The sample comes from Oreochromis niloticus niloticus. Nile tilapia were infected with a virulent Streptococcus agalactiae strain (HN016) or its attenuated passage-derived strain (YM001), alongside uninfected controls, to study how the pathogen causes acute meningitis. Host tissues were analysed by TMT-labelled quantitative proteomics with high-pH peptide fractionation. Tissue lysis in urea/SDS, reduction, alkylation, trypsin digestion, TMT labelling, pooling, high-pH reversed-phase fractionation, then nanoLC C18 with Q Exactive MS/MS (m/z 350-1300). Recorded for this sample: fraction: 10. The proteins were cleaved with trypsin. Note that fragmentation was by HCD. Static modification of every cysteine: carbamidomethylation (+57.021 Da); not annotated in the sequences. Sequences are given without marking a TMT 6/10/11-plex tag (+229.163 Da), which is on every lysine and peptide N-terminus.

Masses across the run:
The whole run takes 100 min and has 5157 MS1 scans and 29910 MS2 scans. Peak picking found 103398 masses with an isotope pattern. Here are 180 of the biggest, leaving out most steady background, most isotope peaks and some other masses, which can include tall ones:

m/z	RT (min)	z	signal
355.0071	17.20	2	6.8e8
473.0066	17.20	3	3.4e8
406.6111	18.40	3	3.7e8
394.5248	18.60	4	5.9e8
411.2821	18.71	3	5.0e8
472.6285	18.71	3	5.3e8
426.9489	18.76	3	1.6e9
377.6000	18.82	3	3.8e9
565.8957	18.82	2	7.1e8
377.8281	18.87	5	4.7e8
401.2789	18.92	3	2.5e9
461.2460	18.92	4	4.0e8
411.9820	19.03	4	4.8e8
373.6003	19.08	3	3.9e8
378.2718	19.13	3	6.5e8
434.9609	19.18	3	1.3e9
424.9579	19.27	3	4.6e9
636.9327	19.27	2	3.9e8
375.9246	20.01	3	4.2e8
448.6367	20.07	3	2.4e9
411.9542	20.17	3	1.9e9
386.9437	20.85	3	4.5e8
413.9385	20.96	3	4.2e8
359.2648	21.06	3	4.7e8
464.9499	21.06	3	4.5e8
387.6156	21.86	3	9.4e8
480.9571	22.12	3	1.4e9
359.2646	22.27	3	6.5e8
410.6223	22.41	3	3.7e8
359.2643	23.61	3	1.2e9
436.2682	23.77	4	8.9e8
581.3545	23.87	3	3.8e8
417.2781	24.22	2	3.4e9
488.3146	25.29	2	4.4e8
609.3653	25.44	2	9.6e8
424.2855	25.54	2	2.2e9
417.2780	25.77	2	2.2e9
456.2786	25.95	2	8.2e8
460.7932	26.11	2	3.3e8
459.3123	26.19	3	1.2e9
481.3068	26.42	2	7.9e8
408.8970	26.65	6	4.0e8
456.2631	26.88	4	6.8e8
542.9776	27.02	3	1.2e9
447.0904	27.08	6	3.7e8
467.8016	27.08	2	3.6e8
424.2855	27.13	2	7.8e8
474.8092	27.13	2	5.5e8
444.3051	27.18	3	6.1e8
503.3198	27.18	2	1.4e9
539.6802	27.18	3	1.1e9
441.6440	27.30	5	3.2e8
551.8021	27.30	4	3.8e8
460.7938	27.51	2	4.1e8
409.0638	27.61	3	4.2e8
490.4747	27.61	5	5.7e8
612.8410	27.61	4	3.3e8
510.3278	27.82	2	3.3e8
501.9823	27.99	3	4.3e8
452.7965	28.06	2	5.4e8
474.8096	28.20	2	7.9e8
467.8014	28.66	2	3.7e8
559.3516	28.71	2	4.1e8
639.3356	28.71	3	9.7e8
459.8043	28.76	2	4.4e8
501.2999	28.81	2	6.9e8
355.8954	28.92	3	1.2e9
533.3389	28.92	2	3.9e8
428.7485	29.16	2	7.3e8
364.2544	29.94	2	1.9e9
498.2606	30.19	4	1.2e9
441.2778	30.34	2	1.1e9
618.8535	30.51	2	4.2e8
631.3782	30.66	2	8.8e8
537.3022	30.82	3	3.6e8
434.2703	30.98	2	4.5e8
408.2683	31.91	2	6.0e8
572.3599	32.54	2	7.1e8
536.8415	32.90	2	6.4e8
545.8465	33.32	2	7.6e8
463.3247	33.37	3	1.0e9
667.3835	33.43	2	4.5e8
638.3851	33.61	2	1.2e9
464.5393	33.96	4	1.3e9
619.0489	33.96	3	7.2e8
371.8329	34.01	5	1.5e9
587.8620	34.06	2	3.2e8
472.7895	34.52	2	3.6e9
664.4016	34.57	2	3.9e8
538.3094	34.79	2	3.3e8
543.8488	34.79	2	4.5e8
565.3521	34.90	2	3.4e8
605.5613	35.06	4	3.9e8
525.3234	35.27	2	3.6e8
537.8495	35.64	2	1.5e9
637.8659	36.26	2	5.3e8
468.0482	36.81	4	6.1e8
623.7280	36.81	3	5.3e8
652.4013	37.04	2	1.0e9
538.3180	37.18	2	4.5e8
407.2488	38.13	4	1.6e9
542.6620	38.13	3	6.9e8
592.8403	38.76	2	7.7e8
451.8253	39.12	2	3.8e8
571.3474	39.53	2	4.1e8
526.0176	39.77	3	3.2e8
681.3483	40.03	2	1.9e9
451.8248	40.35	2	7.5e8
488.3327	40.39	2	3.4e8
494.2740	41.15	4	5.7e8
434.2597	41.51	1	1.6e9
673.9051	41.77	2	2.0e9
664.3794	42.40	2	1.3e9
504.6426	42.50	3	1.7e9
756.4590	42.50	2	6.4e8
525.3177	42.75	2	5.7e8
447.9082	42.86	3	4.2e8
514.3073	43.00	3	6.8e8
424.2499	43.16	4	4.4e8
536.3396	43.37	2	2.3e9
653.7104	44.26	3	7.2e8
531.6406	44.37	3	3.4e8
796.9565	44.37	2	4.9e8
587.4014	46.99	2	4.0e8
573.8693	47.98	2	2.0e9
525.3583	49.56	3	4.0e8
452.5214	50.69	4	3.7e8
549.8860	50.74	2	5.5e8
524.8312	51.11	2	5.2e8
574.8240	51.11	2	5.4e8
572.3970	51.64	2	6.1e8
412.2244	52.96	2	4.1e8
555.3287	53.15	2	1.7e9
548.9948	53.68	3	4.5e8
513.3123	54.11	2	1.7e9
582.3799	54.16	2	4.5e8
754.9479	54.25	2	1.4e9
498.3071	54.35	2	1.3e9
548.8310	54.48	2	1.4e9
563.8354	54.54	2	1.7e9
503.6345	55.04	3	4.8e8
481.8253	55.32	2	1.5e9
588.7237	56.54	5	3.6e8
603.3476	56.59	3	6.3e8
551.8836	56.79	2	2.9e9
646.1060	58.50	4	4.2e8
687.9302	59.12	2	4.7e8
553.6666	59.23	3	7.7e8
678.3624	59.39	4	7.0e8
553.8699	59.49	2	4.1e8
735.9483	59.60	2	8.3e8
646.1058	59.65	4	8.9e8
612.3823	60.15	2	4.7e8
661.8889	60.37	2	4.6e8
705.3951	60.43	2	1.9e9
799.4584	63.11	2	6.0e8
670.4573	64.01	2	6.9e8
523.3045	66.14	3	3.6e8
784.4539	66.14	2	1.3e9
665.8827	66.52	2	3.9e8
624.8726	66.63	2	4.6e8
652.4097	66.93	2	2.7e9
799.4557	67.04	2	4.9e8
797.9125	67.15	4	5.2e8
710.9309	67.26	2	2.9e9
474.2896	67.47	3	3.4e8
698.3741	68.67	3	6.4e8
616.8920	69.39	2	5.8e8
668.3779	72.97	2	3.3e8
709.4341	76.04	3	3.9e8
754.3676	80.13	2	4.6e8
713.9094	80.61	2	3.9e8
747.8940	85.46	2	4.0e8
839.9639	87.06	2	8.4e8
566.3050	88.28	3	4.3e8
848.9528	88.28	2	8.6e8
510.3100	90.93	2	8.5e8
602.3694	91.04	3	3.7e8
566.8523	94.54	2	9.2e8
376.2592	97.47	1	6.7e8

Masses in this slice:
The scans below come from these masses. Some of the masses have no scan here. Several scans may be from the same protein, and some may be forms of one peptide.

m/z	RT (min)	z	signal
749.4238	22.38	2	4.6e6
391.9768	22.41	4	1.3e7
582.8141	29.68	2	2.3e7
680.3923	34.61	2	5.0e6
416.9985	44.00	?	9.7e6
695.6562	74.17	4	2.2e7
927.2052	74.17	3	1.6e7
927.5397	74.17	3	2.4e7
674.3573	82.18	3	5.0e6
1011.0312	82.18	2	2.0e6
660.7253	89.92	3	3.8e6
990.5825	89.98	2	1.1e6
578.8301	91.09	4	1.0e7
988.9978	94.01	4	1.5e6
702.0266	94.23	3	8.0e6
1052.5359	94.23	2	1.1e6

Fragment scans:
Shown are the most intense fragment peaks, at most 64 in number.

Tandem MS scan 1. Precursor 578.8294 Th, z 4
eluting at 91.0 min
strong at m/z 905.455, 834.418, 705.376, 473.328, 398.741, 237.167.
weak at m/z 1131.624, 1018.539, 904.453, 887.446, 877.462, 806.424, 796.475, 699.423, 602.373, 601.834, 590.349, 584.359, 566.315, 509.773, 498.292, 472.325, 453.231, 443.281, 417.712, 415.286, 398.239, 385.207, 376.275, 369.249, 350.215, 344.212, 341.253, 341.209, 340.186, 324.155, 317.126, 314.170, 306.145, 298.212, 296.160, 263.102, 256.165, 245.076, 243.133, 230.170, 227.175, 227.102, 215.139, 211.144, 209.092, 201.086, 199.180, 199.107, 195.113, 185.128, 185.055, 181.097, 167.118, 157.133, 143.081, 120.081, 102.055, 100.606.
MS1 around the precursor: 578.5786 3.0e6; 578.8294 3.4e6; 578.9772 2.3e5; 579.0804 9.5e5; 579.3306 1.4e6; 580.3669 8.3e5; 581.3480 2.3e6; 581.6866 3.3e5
Best candidate: no peptide assigned

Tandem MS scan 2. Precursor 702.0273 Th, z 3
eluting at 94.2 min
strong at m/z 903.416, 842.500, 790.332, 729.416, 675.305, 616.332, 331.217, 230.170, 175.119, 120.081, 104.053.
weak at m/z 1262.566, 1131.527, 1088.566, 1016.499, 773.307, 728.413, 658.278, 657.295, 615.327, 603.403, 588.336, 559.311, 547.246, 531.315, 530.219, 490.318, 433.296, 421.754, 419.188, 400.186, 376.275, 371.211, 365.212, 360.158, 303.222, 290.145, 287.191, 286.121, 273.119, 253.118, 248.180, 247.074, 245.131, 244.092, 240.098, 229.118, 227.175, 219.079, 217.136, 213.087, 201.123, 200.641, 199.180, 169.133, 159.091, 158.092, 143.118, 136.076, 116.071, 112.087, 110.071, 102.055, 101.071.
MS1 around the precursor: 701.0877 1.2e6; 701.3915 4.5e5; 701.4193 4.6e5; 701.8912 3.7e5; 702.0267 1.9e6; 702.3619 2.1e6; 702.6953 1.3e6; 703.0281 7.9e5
Best candidate: TPMGIIMDLLDQQEDR, 99%
Source protein: PRA1 family protein (ARL6IP5, I3KJS6)
Annotated peaks: 175.119 (y1), 290.145 (y2), 419.188 (y3), 547.246 (y4), 675.305 (y5), 790.332 (y6), 903.416 (y7), 1016.499 (y8), 1131.527 (y9), 1262.566 (y10), 331.217 (b1), 559.311 (b3), 616.332 (b4), 729.416 (b5), 842.500 (b6), 1088.566 (b8), 158.092 (y1-NH3), 273.119 (y2-NH3), 530.219 (y4-NH3), 657.295 (y5-H2O), 658.278 (y5-NH3), 773.307 (y6-NH3), 303.222 (a1), 531.315 (a3), 588.336 (a4), 199.180 (internal II-CO), 201.123 (internal DL-CO), 217.136 (internal IM-CO), 219.079 (internal MD-CO), 227.175 (internal II), 229.118 (internal DL), 244.092 (internal DQ), 245.131 (internal IM), 247.074 (internal MD), 286.121 (internal PMG), 360.158 (internal IMD), 101.071 (Imm-Q), 102.055 (Imm-E), 104.053 (Imm-M), 112.087 (Imm-R-NH3), 230.170 (tag ion)

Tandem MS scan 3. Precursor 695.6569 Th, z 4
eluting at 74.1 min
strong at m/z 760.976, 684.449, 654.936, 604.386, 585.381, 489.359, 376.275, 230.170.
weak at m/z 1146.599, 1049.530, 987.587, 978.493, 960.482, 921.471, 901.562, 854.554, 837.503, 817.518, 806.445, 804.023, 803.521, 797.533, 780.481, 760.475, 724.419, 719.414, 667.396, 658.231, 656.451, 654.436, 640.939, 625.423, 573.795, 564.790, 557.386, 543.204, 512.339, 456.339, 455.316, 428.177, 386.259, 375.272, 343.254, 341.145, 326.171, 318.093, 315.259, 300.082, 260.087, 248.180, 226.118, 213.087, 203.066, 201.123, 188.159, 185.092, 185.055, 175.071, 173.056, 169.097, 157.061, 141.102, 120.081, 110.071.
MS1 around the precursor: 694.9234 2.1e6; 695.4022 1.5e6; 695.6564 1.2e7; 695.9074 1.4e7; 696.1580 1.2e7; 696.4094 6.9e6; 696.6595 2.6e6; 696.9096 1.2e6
Best candidate: IIEVLGPKPDLPAGDSDDIK, 99%
Source protein: Gelsolin (GSN, A0A669AZF5)
Annotated peaks: 376.275 (y1), 489.359 (y2), 604.386 (y3), 719.414 (y4), 806.445 (y5), 921.471 (y6), 978.493 (y7), 1049.530 (y8), 573.795 (y9++), 343.254 (b1), 456.339 (b2), 585.381 (b3), 684.449 (b4), 797.533 (b5), 854.554 (b6), 654.936 (b8++), 760.976 (b10++), 817.518 (b11++), 901.562 (b13++), 987.587 (b15++), 960.482 (y7-H2O), 564.790 (y9-H2O++), 315.259 (a1), 557.386 (a3), 656.451 (a4), 141.102 (internal PA-CO), 169.097 (internal PA), 173.056 (internal GD), 175.071 (internal DS-CO), 185.055 (internal DS-H2O), 185.092 (internal PD-CO), 203.066 (internal DS), 213.087 (internal PD), 226.118 (internal PAG), 260.087 (internal GDS), 300.082 (internal DSD-H2O), 318.093 (internal DSD), 326.171 (internal PDL), 341.145 (internal PAGD), 428.177 (internal PAGDS), 455.316 (internal PK), 512.339 (internal GPK), 543.204 (internal PAGDSD), 625.423 (internal LGPK), 667.396 (internal PKPD), 780.481 (internal PKPDL), 230.170 (tag ion)

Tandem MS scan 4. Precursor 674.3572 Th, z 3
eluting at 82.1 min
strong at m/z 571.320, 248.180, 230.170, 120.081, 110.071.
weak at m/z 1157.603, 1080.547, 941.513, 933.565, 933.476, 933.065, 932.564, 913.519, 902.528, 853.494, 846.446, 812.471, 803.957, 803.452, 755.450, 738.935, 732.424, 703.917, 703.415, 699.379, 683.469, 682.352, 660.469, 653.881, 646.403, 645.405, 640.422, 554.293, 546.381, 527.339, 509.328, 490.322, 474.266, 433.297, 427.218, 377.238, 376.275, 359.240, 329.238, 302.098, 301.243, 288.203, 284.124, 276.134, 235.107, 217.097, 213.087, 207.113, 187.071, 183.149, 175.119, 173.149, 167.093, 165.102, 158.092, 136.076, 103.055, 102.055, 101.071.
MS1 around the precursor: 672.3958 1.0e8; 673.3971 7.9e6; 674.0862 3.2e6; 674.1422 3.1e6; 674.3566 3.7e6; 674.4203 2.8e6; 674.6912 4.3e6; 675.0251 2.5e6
Best candidate: VPTLDGEFSFQPDALR, 99%
Source protein: Si:dkey-256h2.1 (si:dkey-256h2.1, I3JH57)
Annotated peaks: 175.119 (y1), 288.203 (y2), 359.240 (y3), 474.266 (y4), 571.320 (y5), 699.379 (y6), 846.446 (y7), 933.476 (y8), 1080.547 (y9), 329.238 (b1), 527.339 (b3), 640.422 (b4), 755.450 (b5), 812.471 (b6), 941.513 (b7), 158.092 (y1-NH3), 554.293 (y5-NH3), 682.352 (y6-NH3), 509.328 (b3-H2O), 1157.603 (b9-H2O), 301.243 (a1), 913.519 (a7), 187.071 (internal GE), 207.113 (internal FS-CO), 213.087 (internal PD), 217.097 (internal FS-H2O), 235.107 (internal FS), 276.134 (internal FQ), 284.124 (internal PDA), 302.098 (internal DGE), 427.218 (internal PTLD), 101.071 (Imm-Q), 102.055 (Imm-E), 120.081 (Imm-F), 230.170 (tag ion)

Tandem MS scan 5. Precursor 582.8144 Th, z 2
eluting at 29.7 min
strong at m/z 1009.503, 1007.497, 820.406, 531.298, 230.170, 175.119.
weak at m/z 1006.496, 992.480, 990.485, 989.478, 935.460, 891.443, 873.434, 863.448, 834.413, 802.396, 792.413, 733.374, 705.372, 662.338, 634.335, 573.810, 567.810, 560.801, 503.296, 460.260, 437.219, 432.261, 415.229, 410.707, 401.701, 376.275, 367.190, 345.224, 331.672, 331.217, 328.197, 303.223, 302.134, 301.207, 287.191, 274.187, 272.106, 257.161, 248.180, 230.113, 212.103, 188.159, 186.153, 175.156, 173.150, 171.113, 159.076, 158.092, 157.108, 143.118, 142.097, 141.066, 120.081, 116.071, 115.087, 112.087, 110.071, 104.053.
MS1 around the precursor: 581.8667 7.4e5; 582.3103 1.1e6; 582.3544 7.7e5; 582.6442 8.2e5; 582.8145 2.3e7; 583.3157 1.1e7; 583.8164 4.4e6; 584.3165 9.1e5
Best candidate: TEAMASAVR, 99%
Source protein: Gelsolin (GSN, A0A669AZF5)
Annotated peaks: 175.119 (y1), 274.187 (y2), 345.224 (y3), 432.261 (y4), 503.296 (y5), 634.335 (y6), 705.372 (y7), 834.413 (y8), 331.217 (b1), 460.260 (b2), 531.298 (b3), 662.338 (b4), 733.374 (b5), 820.406 (b6), 891.443 (b7), 157.108 (y1-H2O), 158.092 (y1-NH3), 257.161 (y2-NH3), 328.197 (y3-NH3), 415.229 (y4-NH3), 802.396 (b6-H2O), 873.434 (b7-H2O), 303.223 (a1), 792.413 (a6), 863.448 (a7), 573.810 (prec-H2O++), 141.066 (internal AS-H2O), 143.118 (internal AV-CO), 159.076 (internal AS), 171.113 (internal AV), 212.103 (internal ASA-H2O), 230.113 (internal ASA), 104.053 (Imm-M), 112.087 (Imm-R-NH3), 230.170 (tag ion)

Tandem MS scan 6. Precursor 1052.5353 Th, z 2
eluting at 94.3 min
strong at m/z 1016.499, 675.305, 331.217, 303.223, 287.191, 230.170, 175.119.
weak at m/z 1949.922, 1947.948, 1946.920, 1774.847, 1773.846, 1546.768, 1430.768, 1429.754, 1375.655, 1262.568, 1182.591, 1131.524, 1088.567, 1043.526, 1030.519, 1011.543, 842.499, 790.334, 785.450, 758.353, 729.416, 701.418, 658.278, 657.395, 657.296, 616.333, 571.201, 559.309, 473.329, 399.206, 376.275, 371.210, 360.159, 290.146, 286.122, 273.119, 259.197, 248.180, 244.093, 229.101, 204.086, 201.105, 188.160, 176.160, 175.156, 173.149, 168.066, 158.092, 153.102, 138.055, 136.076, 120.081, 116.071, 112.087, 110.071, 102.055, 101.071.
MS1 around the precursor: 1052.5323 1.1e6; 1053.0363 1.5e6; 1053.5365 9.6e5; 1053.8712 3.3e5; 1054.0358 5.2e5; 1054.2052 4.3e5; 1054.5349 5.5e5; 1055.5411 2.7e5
Same neutral mass as scan 2, at another charge and at about the same time. Recurring here: scan 2's b8, y1, y2, y5, y6, y8, y9 and y10.
Best candidate: TPMGIIMDLLDQQEDR, 99%
Source protein: PRA1 family protein (ARL6IP5, I3KJS6)
Annotated peaks: 175.119 (y1), 290.146 (y2), 675.305 (y5), 790.334 (y6), 1016.499 (y8), 1131.524 (y9), 1262.568 (y10), 1375.655 (y11), 1773.846 (y15), 331.217 (b1), 559.309 (b3), 616.333 (b4), 729.416 (b5), 842.499 (b6), 1088.567 (b8), 1429.754 (b11), 158.092 (y1-NH3), 273.119 (y2-NH3), 657.296 (y5-H2O), 658.278 (y5-NH3), 303.223 (a1), 701.418 (a5), 1043.526 (prec-H2O++), 201.105 (internal PM-CO), 229.101 (internal PM), 244.093 (internal DQ), 286.122 (internal PMG), 360.159 (internal IMD), 399.206 (internal PMGI), 101.071 (Imm-Q), 102.055 (Imm-E), 112.087 (Imm-R-NH3), 230.170 (tag ion), 1430.768 (b11 iso1), 1774.847 (y15 iso1)

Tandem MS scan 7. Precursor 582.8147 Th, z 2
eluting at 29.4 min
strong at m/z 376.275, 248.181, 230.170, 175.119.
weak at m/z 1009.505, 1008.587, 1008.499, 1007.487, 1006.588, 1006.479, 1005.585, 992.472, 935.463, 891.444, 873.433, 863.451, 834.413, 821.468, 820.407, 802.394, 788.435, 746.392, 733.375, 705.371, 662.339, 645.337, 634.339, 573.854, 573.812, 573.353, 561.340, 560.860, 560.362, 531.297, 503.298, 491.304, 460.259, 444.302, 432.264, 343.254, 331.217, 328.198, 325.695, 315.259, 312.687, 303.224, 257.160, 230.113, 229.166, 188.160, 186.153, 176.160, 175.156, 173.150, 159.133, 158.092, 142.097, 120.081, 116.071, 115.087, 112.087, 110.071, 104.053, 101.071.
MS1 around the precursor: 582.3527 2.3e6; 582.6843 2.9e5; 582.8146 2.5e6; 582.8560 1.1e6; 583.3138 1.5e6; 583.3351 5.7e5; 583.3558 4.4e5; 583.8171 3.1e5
Same precursor as scan 5 and at about the same time. The peaks in common include scan 5's b5, b6, b7, y1, y5, y6, y7 and y8.
Best candidate: TEAMASAVR, 99%
Source protein: Gelsolin (GSN, A0A669AZF5)
Annotated peaks: 175.119 (y1), 503.298 (y5), 634.339 (y6), 705.371 (y7), 834.413 (y8), 331.217 (b1), 460.259 (b2), 531.297 (b3), 662.339 (b4), 733.375 (b5), 820.407 (b6), 891.444 (b7), 158.092 (y1-NH3), 257.160 (y2-NH3), 328.198 (y3-NH3), 802.394 (b6-H2O), 873.433 (b7-H2O), 303.224 (a1), 863.451 (a7), 573.812 (prec-H2O++), 230.113 (internal ASA), 104.053 (Imm-M), 112.087 (Imm-R-NH3), 230.170 (tag ion)

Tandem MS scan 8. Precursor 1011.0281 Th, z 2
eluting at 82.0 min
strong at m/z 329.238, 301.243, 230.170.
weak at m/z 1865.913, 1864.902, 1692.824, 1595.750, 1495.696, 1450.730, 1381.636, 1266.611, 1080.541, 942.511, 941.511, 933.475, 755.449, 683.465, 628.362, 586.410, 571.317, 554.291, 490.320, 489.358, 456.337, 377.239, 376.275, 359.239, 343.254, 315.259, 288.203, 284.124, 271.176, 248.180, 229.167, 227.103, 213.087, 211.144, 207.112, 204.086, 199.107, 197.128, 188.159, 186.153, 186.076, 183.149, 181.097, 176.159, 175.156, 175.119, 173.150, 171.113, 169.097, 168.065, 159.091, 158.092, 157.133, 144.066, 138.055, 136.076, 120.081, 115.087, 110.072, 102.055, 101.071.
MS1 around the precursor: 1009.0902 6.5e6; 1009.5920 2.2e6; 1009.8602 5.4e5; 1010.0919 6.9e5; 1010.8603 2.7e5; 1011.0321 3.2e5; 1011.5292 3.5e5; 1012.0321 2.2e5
The same neutral mass as scan 4, in a different charge state and at about the same time. Recurring here: that scan's b5, b7, y1, y2, y3, y5, y8 and y9.
Best candidate: VPTLDGEFSFQPDALR, 99%
Source protein: Si:dkey-256h2.1 (si:dkey-256h2.1, I3JH57)
Annotated peaks: 175.119 (y1), 288.203 (y2), 359.239 (y3), 571.317 (y5), 933.475 (y8), 1080.541 (y9), 1266.611 (y11), 1381.636 (y12), 1692.824 (y15), 329.238 (b1), 755.449 (b5), 941.511 (b7), 1450.730 (b11), 158.092 (y1-NH3), 271.176 (y2-NH3), 554.291 (y5-NH3), 301.243 (a1), 171.113 (internal PT-CO), 181.097 (internal PT-H2O), 199.107 (internal PT), 213.087 (internal PD), 284.124 (internal PDA), 101.071 (Imm-Q), 102.055 (Imm-E), 120.081 (Imm-F), 230.170 (tag ion), 942.511 (b7 iso1)

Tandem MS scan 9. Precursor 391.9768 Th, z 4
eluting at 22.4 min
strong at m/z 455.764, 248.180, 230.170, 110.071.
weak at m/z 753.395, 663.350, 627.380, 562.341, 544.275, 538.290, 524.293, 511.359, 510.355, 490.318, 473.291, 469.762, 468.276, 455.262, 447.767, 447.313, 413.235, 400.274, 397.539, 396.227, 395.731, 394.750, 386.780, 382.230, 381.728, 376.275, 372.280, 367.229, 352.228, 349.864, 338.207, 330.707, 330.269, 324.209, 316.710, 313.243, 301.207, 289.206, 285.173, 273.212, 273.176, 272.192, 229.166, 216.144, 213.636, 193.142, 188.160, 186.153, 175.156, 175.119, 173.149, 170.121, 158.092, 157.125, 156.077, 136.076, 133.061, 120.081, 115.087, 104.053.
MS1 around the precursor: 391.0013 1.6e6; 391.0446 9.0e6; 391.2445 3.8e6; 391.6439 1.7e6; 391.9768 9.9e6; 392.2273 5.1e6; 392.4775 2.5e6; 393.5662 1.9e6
Best candidate: FLHFDVSNK, 40%
Source protein: N-acyl-aromatic-L-amino acid amidohydrolase (ACY3, I3J040), if the peptide is right
Annotated peaks: 376.275 (y1), 396.227 (y5++), 469.762 (y6++), 490.318 (b2), 627.380 (b3), 538.290 (b7++), 473.291 (y2-NH3), 110.071 (Imm-H), 120.081 (Imm-F), 230.170 (tag ion)

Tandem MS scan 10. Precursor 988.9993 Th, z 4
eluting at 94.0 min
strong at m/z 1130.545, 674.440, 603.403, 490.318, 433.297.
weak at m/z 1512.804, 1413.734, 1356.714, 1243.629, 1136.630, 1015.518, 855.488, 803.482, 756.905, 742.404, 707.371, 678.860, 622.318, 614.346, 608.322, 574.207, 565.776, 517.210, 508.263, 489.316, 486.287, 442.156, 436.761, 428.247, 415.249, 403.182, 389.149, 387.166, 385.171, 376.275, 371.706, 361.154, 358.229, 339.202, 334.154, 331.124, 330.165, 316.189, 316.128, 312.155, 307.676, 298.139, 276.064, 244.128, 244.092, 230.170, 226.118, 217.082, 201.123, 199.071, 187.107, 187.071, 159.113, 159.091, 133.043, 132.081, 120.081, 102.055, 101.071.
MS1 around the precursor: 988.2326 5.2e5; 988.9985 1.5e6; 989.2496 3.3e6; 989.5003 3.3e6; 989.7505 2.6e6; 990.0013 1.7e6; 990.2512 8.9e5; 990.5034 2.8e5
Best candidate: QGAQQLCDILGVSVSELSEGGESDQFWEALGGK, 99%
Source protein: Gelsolin (GSN, A0A669AZF5)
Annotated peaks: 376.275 (y1), 433.297 (y2), 490.318 (y3), 603.403 (y4), 674.440 (y5), 803.482 (y6), 1136.630 (y8), 358.229 (b1), 415.249 (b2), 486.287 (b3), 614.346 (b4), 742.404 (b5), 855.488 (b6), 1015.518 (b7), 1130.545 (b8), 1243.629 (b9), 1356.714 (b10), 1413.734 (b11), 1512.804 (b12), 159.113 (internal VS-CO), 187.071 (internal EG), 187.107 (internal VS), 199.071 (internal SE-H2O), 201.123 (internal LS), 217.082 (internal SE), 226.118 (internal GVS-H2O), 244.092 (internal DQ), 244.128 (internal GVS), 276.064 (internal CD), 312.155 (internal SEL-H2O), 316.128 (internal WE), 330.165 (internal SEL), 331.124 (internal SDQ), 334.154 (internal FW), 387.166 (internal WEA), 389.149 (internal LCD), 403.182 (internal SVSE), 517.210 (internal QLCD), 101.071 (Imm-Q), 102.055 (Imm-E), 120.081 (Imm-F), 133.043 (Imm-C(cam)), 159.091 (Imm-W), 230.170 (tag ion)

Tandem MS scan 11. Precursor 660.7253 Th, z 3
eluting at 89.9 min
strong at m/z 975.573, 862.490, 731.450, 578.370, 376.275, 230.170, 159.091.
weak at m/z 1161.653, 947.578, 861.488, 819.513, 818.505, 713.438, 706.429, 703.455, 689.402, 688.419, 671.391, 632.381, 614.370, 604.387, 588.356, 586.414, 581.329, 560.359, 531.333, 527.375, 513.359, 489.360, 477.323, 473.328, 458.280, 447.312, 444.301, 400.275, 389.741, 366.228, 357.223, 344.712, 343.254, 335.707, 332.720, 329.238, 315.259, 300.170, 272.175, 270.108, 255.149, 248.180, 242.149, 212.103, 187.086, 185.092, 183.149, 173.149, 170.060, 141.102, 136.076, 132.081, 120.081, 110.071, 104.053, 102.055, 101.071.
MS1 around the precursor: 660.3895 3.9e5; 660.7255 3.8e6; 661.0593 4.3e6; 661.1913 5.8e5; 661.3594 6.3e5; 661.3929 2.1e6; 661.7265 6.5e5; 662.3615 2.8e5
Best candidate: LTSTVMLWLQTTK, 99%
Source protein: F-actin-capping protein subunit beta (CAPZB, A0A669E3D8)
Annotated peaks: 376.275 (y1), 477.323 (y2), 578.370 (y3), 706.429 (y4), 819.513 (y5), 343.254 (b1), 444.301 (b2), 531.333 (b3), 632.381 (b4), 731.450 (b5), 862.490 (b6), 975.573 (b7), 1161.653 (b8), 560.359 (y3-H2O), 688.419 (y4-H2O), 689.402 (y4-NH3), 344.712 (y4-H2O++), 614.370 (b4-H2O), 713.438 (b5-H2O), 315.259 (a1), 604.387 (a4), 703.455 (a5), 947.578 (a7), 242.149 (internal LQ), 272.175 (internal LW-CO), 300.170 (internal LW), 101.071 (Imm-Q), 104.053 (Imm-M), 159.091 (Imm-W), 230.170 (tag ion)

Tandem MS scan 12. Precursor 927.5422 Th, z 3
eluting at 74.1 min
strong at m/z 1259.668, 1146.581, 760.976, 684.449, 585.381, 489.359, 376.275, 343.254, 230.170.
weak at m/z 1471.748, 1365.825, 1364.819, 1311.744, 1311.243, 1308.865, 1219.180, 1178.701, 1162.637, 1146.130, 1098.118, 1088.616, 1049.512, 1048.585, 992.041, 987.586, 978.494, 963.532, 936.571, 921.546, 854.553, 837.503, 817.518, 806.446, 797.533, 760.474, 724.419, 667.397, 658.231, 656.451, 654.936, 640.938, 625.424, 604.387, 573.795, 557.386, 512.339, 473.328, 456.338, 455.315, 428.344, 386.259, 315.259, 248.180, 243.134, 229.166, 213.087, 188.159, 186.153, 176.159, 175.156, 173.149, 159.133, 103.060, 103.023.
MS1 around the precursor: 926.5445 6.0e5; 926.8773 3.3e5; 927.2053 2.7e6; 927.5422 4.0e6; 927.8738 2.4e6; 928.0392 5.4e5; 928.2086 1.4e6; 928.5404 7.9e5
Best candidate: IIEVLGPKPDLPAGDSDDIK at M+1, 99%
Source protein: Gelsolin (GSN, A0A669AZF5)
Annotated peaks: 376.275 (y1), 489.359 (y2), 604.387 (y3), 806.446 (y5), 978.494 (y7), 1146.581 (y9), 573.795 (y9++), 1259.668 (y10), 1471.748 (y12), 963.532 (y14++), 992.041 (y15++), 1048.585 (y16++), 1098.118 (y17++), 1162.637 (y18++), 1219.180 (y19++), 343.254 (b1), 456.338 (b2), 585.381 (b3), 684.449 (b4), 797.533 (b5), 854.553 (b6), 1308.865 (b8), 654.936 (b8++), 760.976 (b10++), 817.518 (b11++), 987.586 (b15++), 1088.616 (b17++), 1146.130 (b18++), 315.259 (a1), 428.344 (a2), 557.386 (a3), 656.451 (a4), 213.087 (internal PD), 243.134 (internal IE), 455.315 (internal PK), 512.339 (internal GPK), 625.424 (internal LGPK), 667.397 (internal PKPD), 230.170 (tag ion)

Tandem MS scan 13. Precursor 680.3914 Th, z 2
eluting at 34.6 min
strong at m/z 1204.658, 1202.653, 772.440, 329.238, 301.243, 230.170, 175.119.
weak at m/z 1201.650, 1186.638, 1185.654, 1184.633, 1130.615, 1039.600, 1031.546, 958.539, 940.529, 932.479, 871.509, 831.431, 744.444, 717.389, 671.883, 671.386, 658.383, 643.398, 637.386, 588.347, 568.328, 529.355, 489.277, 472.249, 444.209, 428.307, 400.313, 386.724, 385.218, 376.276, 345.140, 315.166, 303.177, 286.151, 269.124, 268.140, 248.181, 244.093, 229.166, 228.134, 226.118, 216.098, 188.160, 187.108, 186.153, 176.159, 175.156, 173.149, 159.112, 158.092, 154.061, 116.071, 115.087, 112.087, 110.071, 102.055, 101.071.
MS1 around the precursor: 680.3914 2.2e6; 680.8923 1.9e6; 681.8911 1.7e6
Best candidate: VVTNEVSVQR, 99%
Source protein: Gelsolin (GSN, A0A669AZF5)
Annotated peaks: 175.119 (y1), 303.177 (y2), 489.277 (y4), 588.347 (y5), 717.389 (y6), 831.431 (y7), 932.479 (y8), 1031.546 (y9), 329.238 (b1), 428.307 (b2), 529.355 (b3), 643.398 (b4), 772.440 (b5), 871.509 (b6), 958.539 (b7), 158.092 (y1-NH3), 286.151 (y2-NH3), 385.218 (y3-NH3), 472.249 (y4-NH3), 940.529 (b7-H2O), 1039.600 (b8-H2O), 301.243 (a1), 400.313 (a2), 744.444 (a5), 671.386 (prec-H2O++), 671.883 (prec-NH3++), 159.112 (internal VS-CO), 187.108 (internal VS), 216.098 (internal TN), 228.134 (internal VQ), 244.093 (internal NE), 315.166 (internal VTN), 345.140 (internal TNE), 444.209 (internal VTNE), 101.071 (Imm-Q), 102.055 (Imm-E), 112.087 (Imm-R-NH3), 230.170 (tag ion)

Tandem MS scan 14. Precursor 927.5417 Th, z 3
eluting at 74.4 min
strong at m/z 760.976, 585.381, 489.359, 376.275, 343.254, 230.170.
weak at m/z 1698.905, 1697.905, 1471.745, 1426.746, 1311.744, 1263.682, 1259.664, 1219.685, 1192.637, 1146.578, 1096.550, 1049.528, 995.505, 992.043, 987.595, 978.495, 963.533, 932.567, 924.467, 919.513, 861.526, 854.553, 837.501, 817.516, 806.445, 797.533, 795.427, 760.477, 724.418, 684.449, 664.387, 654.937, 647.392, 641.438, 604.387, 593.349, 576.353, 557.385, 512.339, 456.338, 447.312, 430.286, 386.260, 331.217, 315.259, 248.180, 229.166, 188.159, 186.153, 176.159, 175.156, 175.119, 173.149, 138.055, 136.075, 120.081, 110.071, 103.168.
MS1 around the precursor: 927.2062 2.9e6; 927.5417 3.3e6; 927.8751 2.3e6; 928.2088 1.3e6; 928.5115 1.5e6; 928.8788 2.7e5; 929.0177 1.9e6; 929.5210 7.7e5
Best candidate: IIEVLGPKPDLPAGDSDDIK at M+1, 99%
Source protein: Gelsolin (GSN, A0A669AZF5)
Annotated peaks: 376.275 (y1), 489.359 (y2), 604.387 (y3), 806.445 (y5), 978.495 (y7), 1049.528 (y8), 1146.578 (y9), 1259.664 (y10), 1471.745 (y12), 963.533 (y14++), 992.043 (y15++), 343.254 (b1), 456.338 (b2), 585.381 (b3), 684.449 (b4), 797.533 (b5), 854.553 (b6), 654.937 (b8++), 760.976 (b10++), 817.516 (b11++), 987.595 (b15++), 315.259 (a1), 557.385 (a3), 512.339 (internal GPK), 230.170 (tag ion)

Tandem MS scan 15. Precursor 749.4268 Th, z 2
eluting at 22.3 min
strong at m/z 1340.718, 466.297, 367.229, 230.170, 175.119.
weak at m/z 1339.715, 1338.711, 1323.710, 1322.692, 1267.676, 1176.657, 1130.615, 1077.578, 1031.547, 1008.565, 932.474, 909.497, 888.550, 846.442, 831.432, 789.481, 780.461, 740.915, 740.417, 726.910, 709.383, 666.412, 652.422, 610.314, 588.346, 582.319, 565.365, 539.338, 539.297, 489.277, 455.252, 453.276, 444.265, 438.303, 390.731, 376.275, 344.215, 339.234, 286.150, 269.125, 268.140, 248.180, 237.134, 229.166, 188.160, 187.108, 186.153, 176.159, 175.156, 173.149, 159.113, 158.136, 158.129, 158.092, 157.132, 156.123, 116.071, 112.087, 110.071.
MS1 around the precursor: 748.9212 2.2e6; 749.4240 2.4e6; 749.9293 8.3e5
Best candidate: HVVTNEVSVQR at M+1, 99%
Source protein: Gelsolin (GSN, A0A669AZF5)
Annotated peaks: 175.119 (y1), 489.277 (y4), 588.346 (y5), 831.432 (y7), 932.474 (y8), 1031.547 (y9), 1130.615 (y10), 367.229 (b1), 466.297 (b2), 565.365 (b3), 666.412 (b4), 780.461 (b5), 390.731 (b5++), 909.497 (b6), 455.252 (b6++), 1008.565 (b7), 158.092 (y1-NH3), 286.150 (y2-NH3), 1077.578 (b8-H2O), 539.297 (b8-H2O++), 1176.657 (b9-H2O), 339.234 (a1), 438.303 (a2), 159.113 (internal VS-CO), 187.108 (internal VS), 110.071 (Imm-H), 112.087 (Imm-R-NH3), 230.170 (tag ion)

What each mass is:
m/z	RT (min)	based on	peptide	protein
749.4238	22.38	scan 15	HVVTNEVSVQR at M+1	GSN
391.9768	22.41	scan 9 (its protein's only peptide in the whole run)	FLHFDVSNK (only a guess)	ACY3, if the peptide is right (rests on one peptide)
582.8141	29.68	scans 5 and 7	TEAMASAVR	GSN
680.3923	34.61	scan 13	VVTNEVSVQR	GSN
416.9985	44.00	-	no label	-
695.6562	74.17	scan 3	IIEVLGPKPDLPAGDSDDIK	GSN
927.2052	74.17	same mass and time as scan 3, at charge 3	IIEVLGPKPDLPAGDSDDIK	GSN
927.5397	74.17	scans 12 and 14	IIEVLGPKPDLPAGDSDDIK at M+1	GSN
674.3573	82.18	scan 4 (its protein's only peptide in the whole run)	VPTLDGEFSFQPDALR	si:dkey-256h2.1 (rests on one peptide)
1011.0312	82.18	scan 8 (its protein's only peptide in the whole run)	VPTLDGEFSFQPDALR	si:dkey-256h2.1 (rests on one peptide)
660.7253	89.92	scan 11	LTSTVMLWLQTTK	CAPZB
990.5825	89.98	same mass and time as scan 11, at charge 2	LTSTVMLWLQTTK	CAPZB
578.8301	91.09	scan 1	no label	-
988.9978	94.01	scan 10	QGAQQLCDILGVSVSELSEGGESDQFWEALGGK	GSN
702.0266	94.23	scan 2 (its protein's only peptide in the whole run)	TPMGIIMDLLDQQEDR	ARL6IP5 (rests on one peptide)
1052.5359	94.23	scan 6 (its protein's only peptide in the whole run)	TPMGIIMDLLDQQEDR	ARL6IP5 (rests on one peptide)

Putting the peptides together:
- Scans 3, 5, 7, 10, 12, 13, 14 and 15: 5 peptides of Gelsolin (GSN, A0A669AZF5). These scans cover residues 127-137, 218-237, 579-611 and 683-691 of its 744 residues.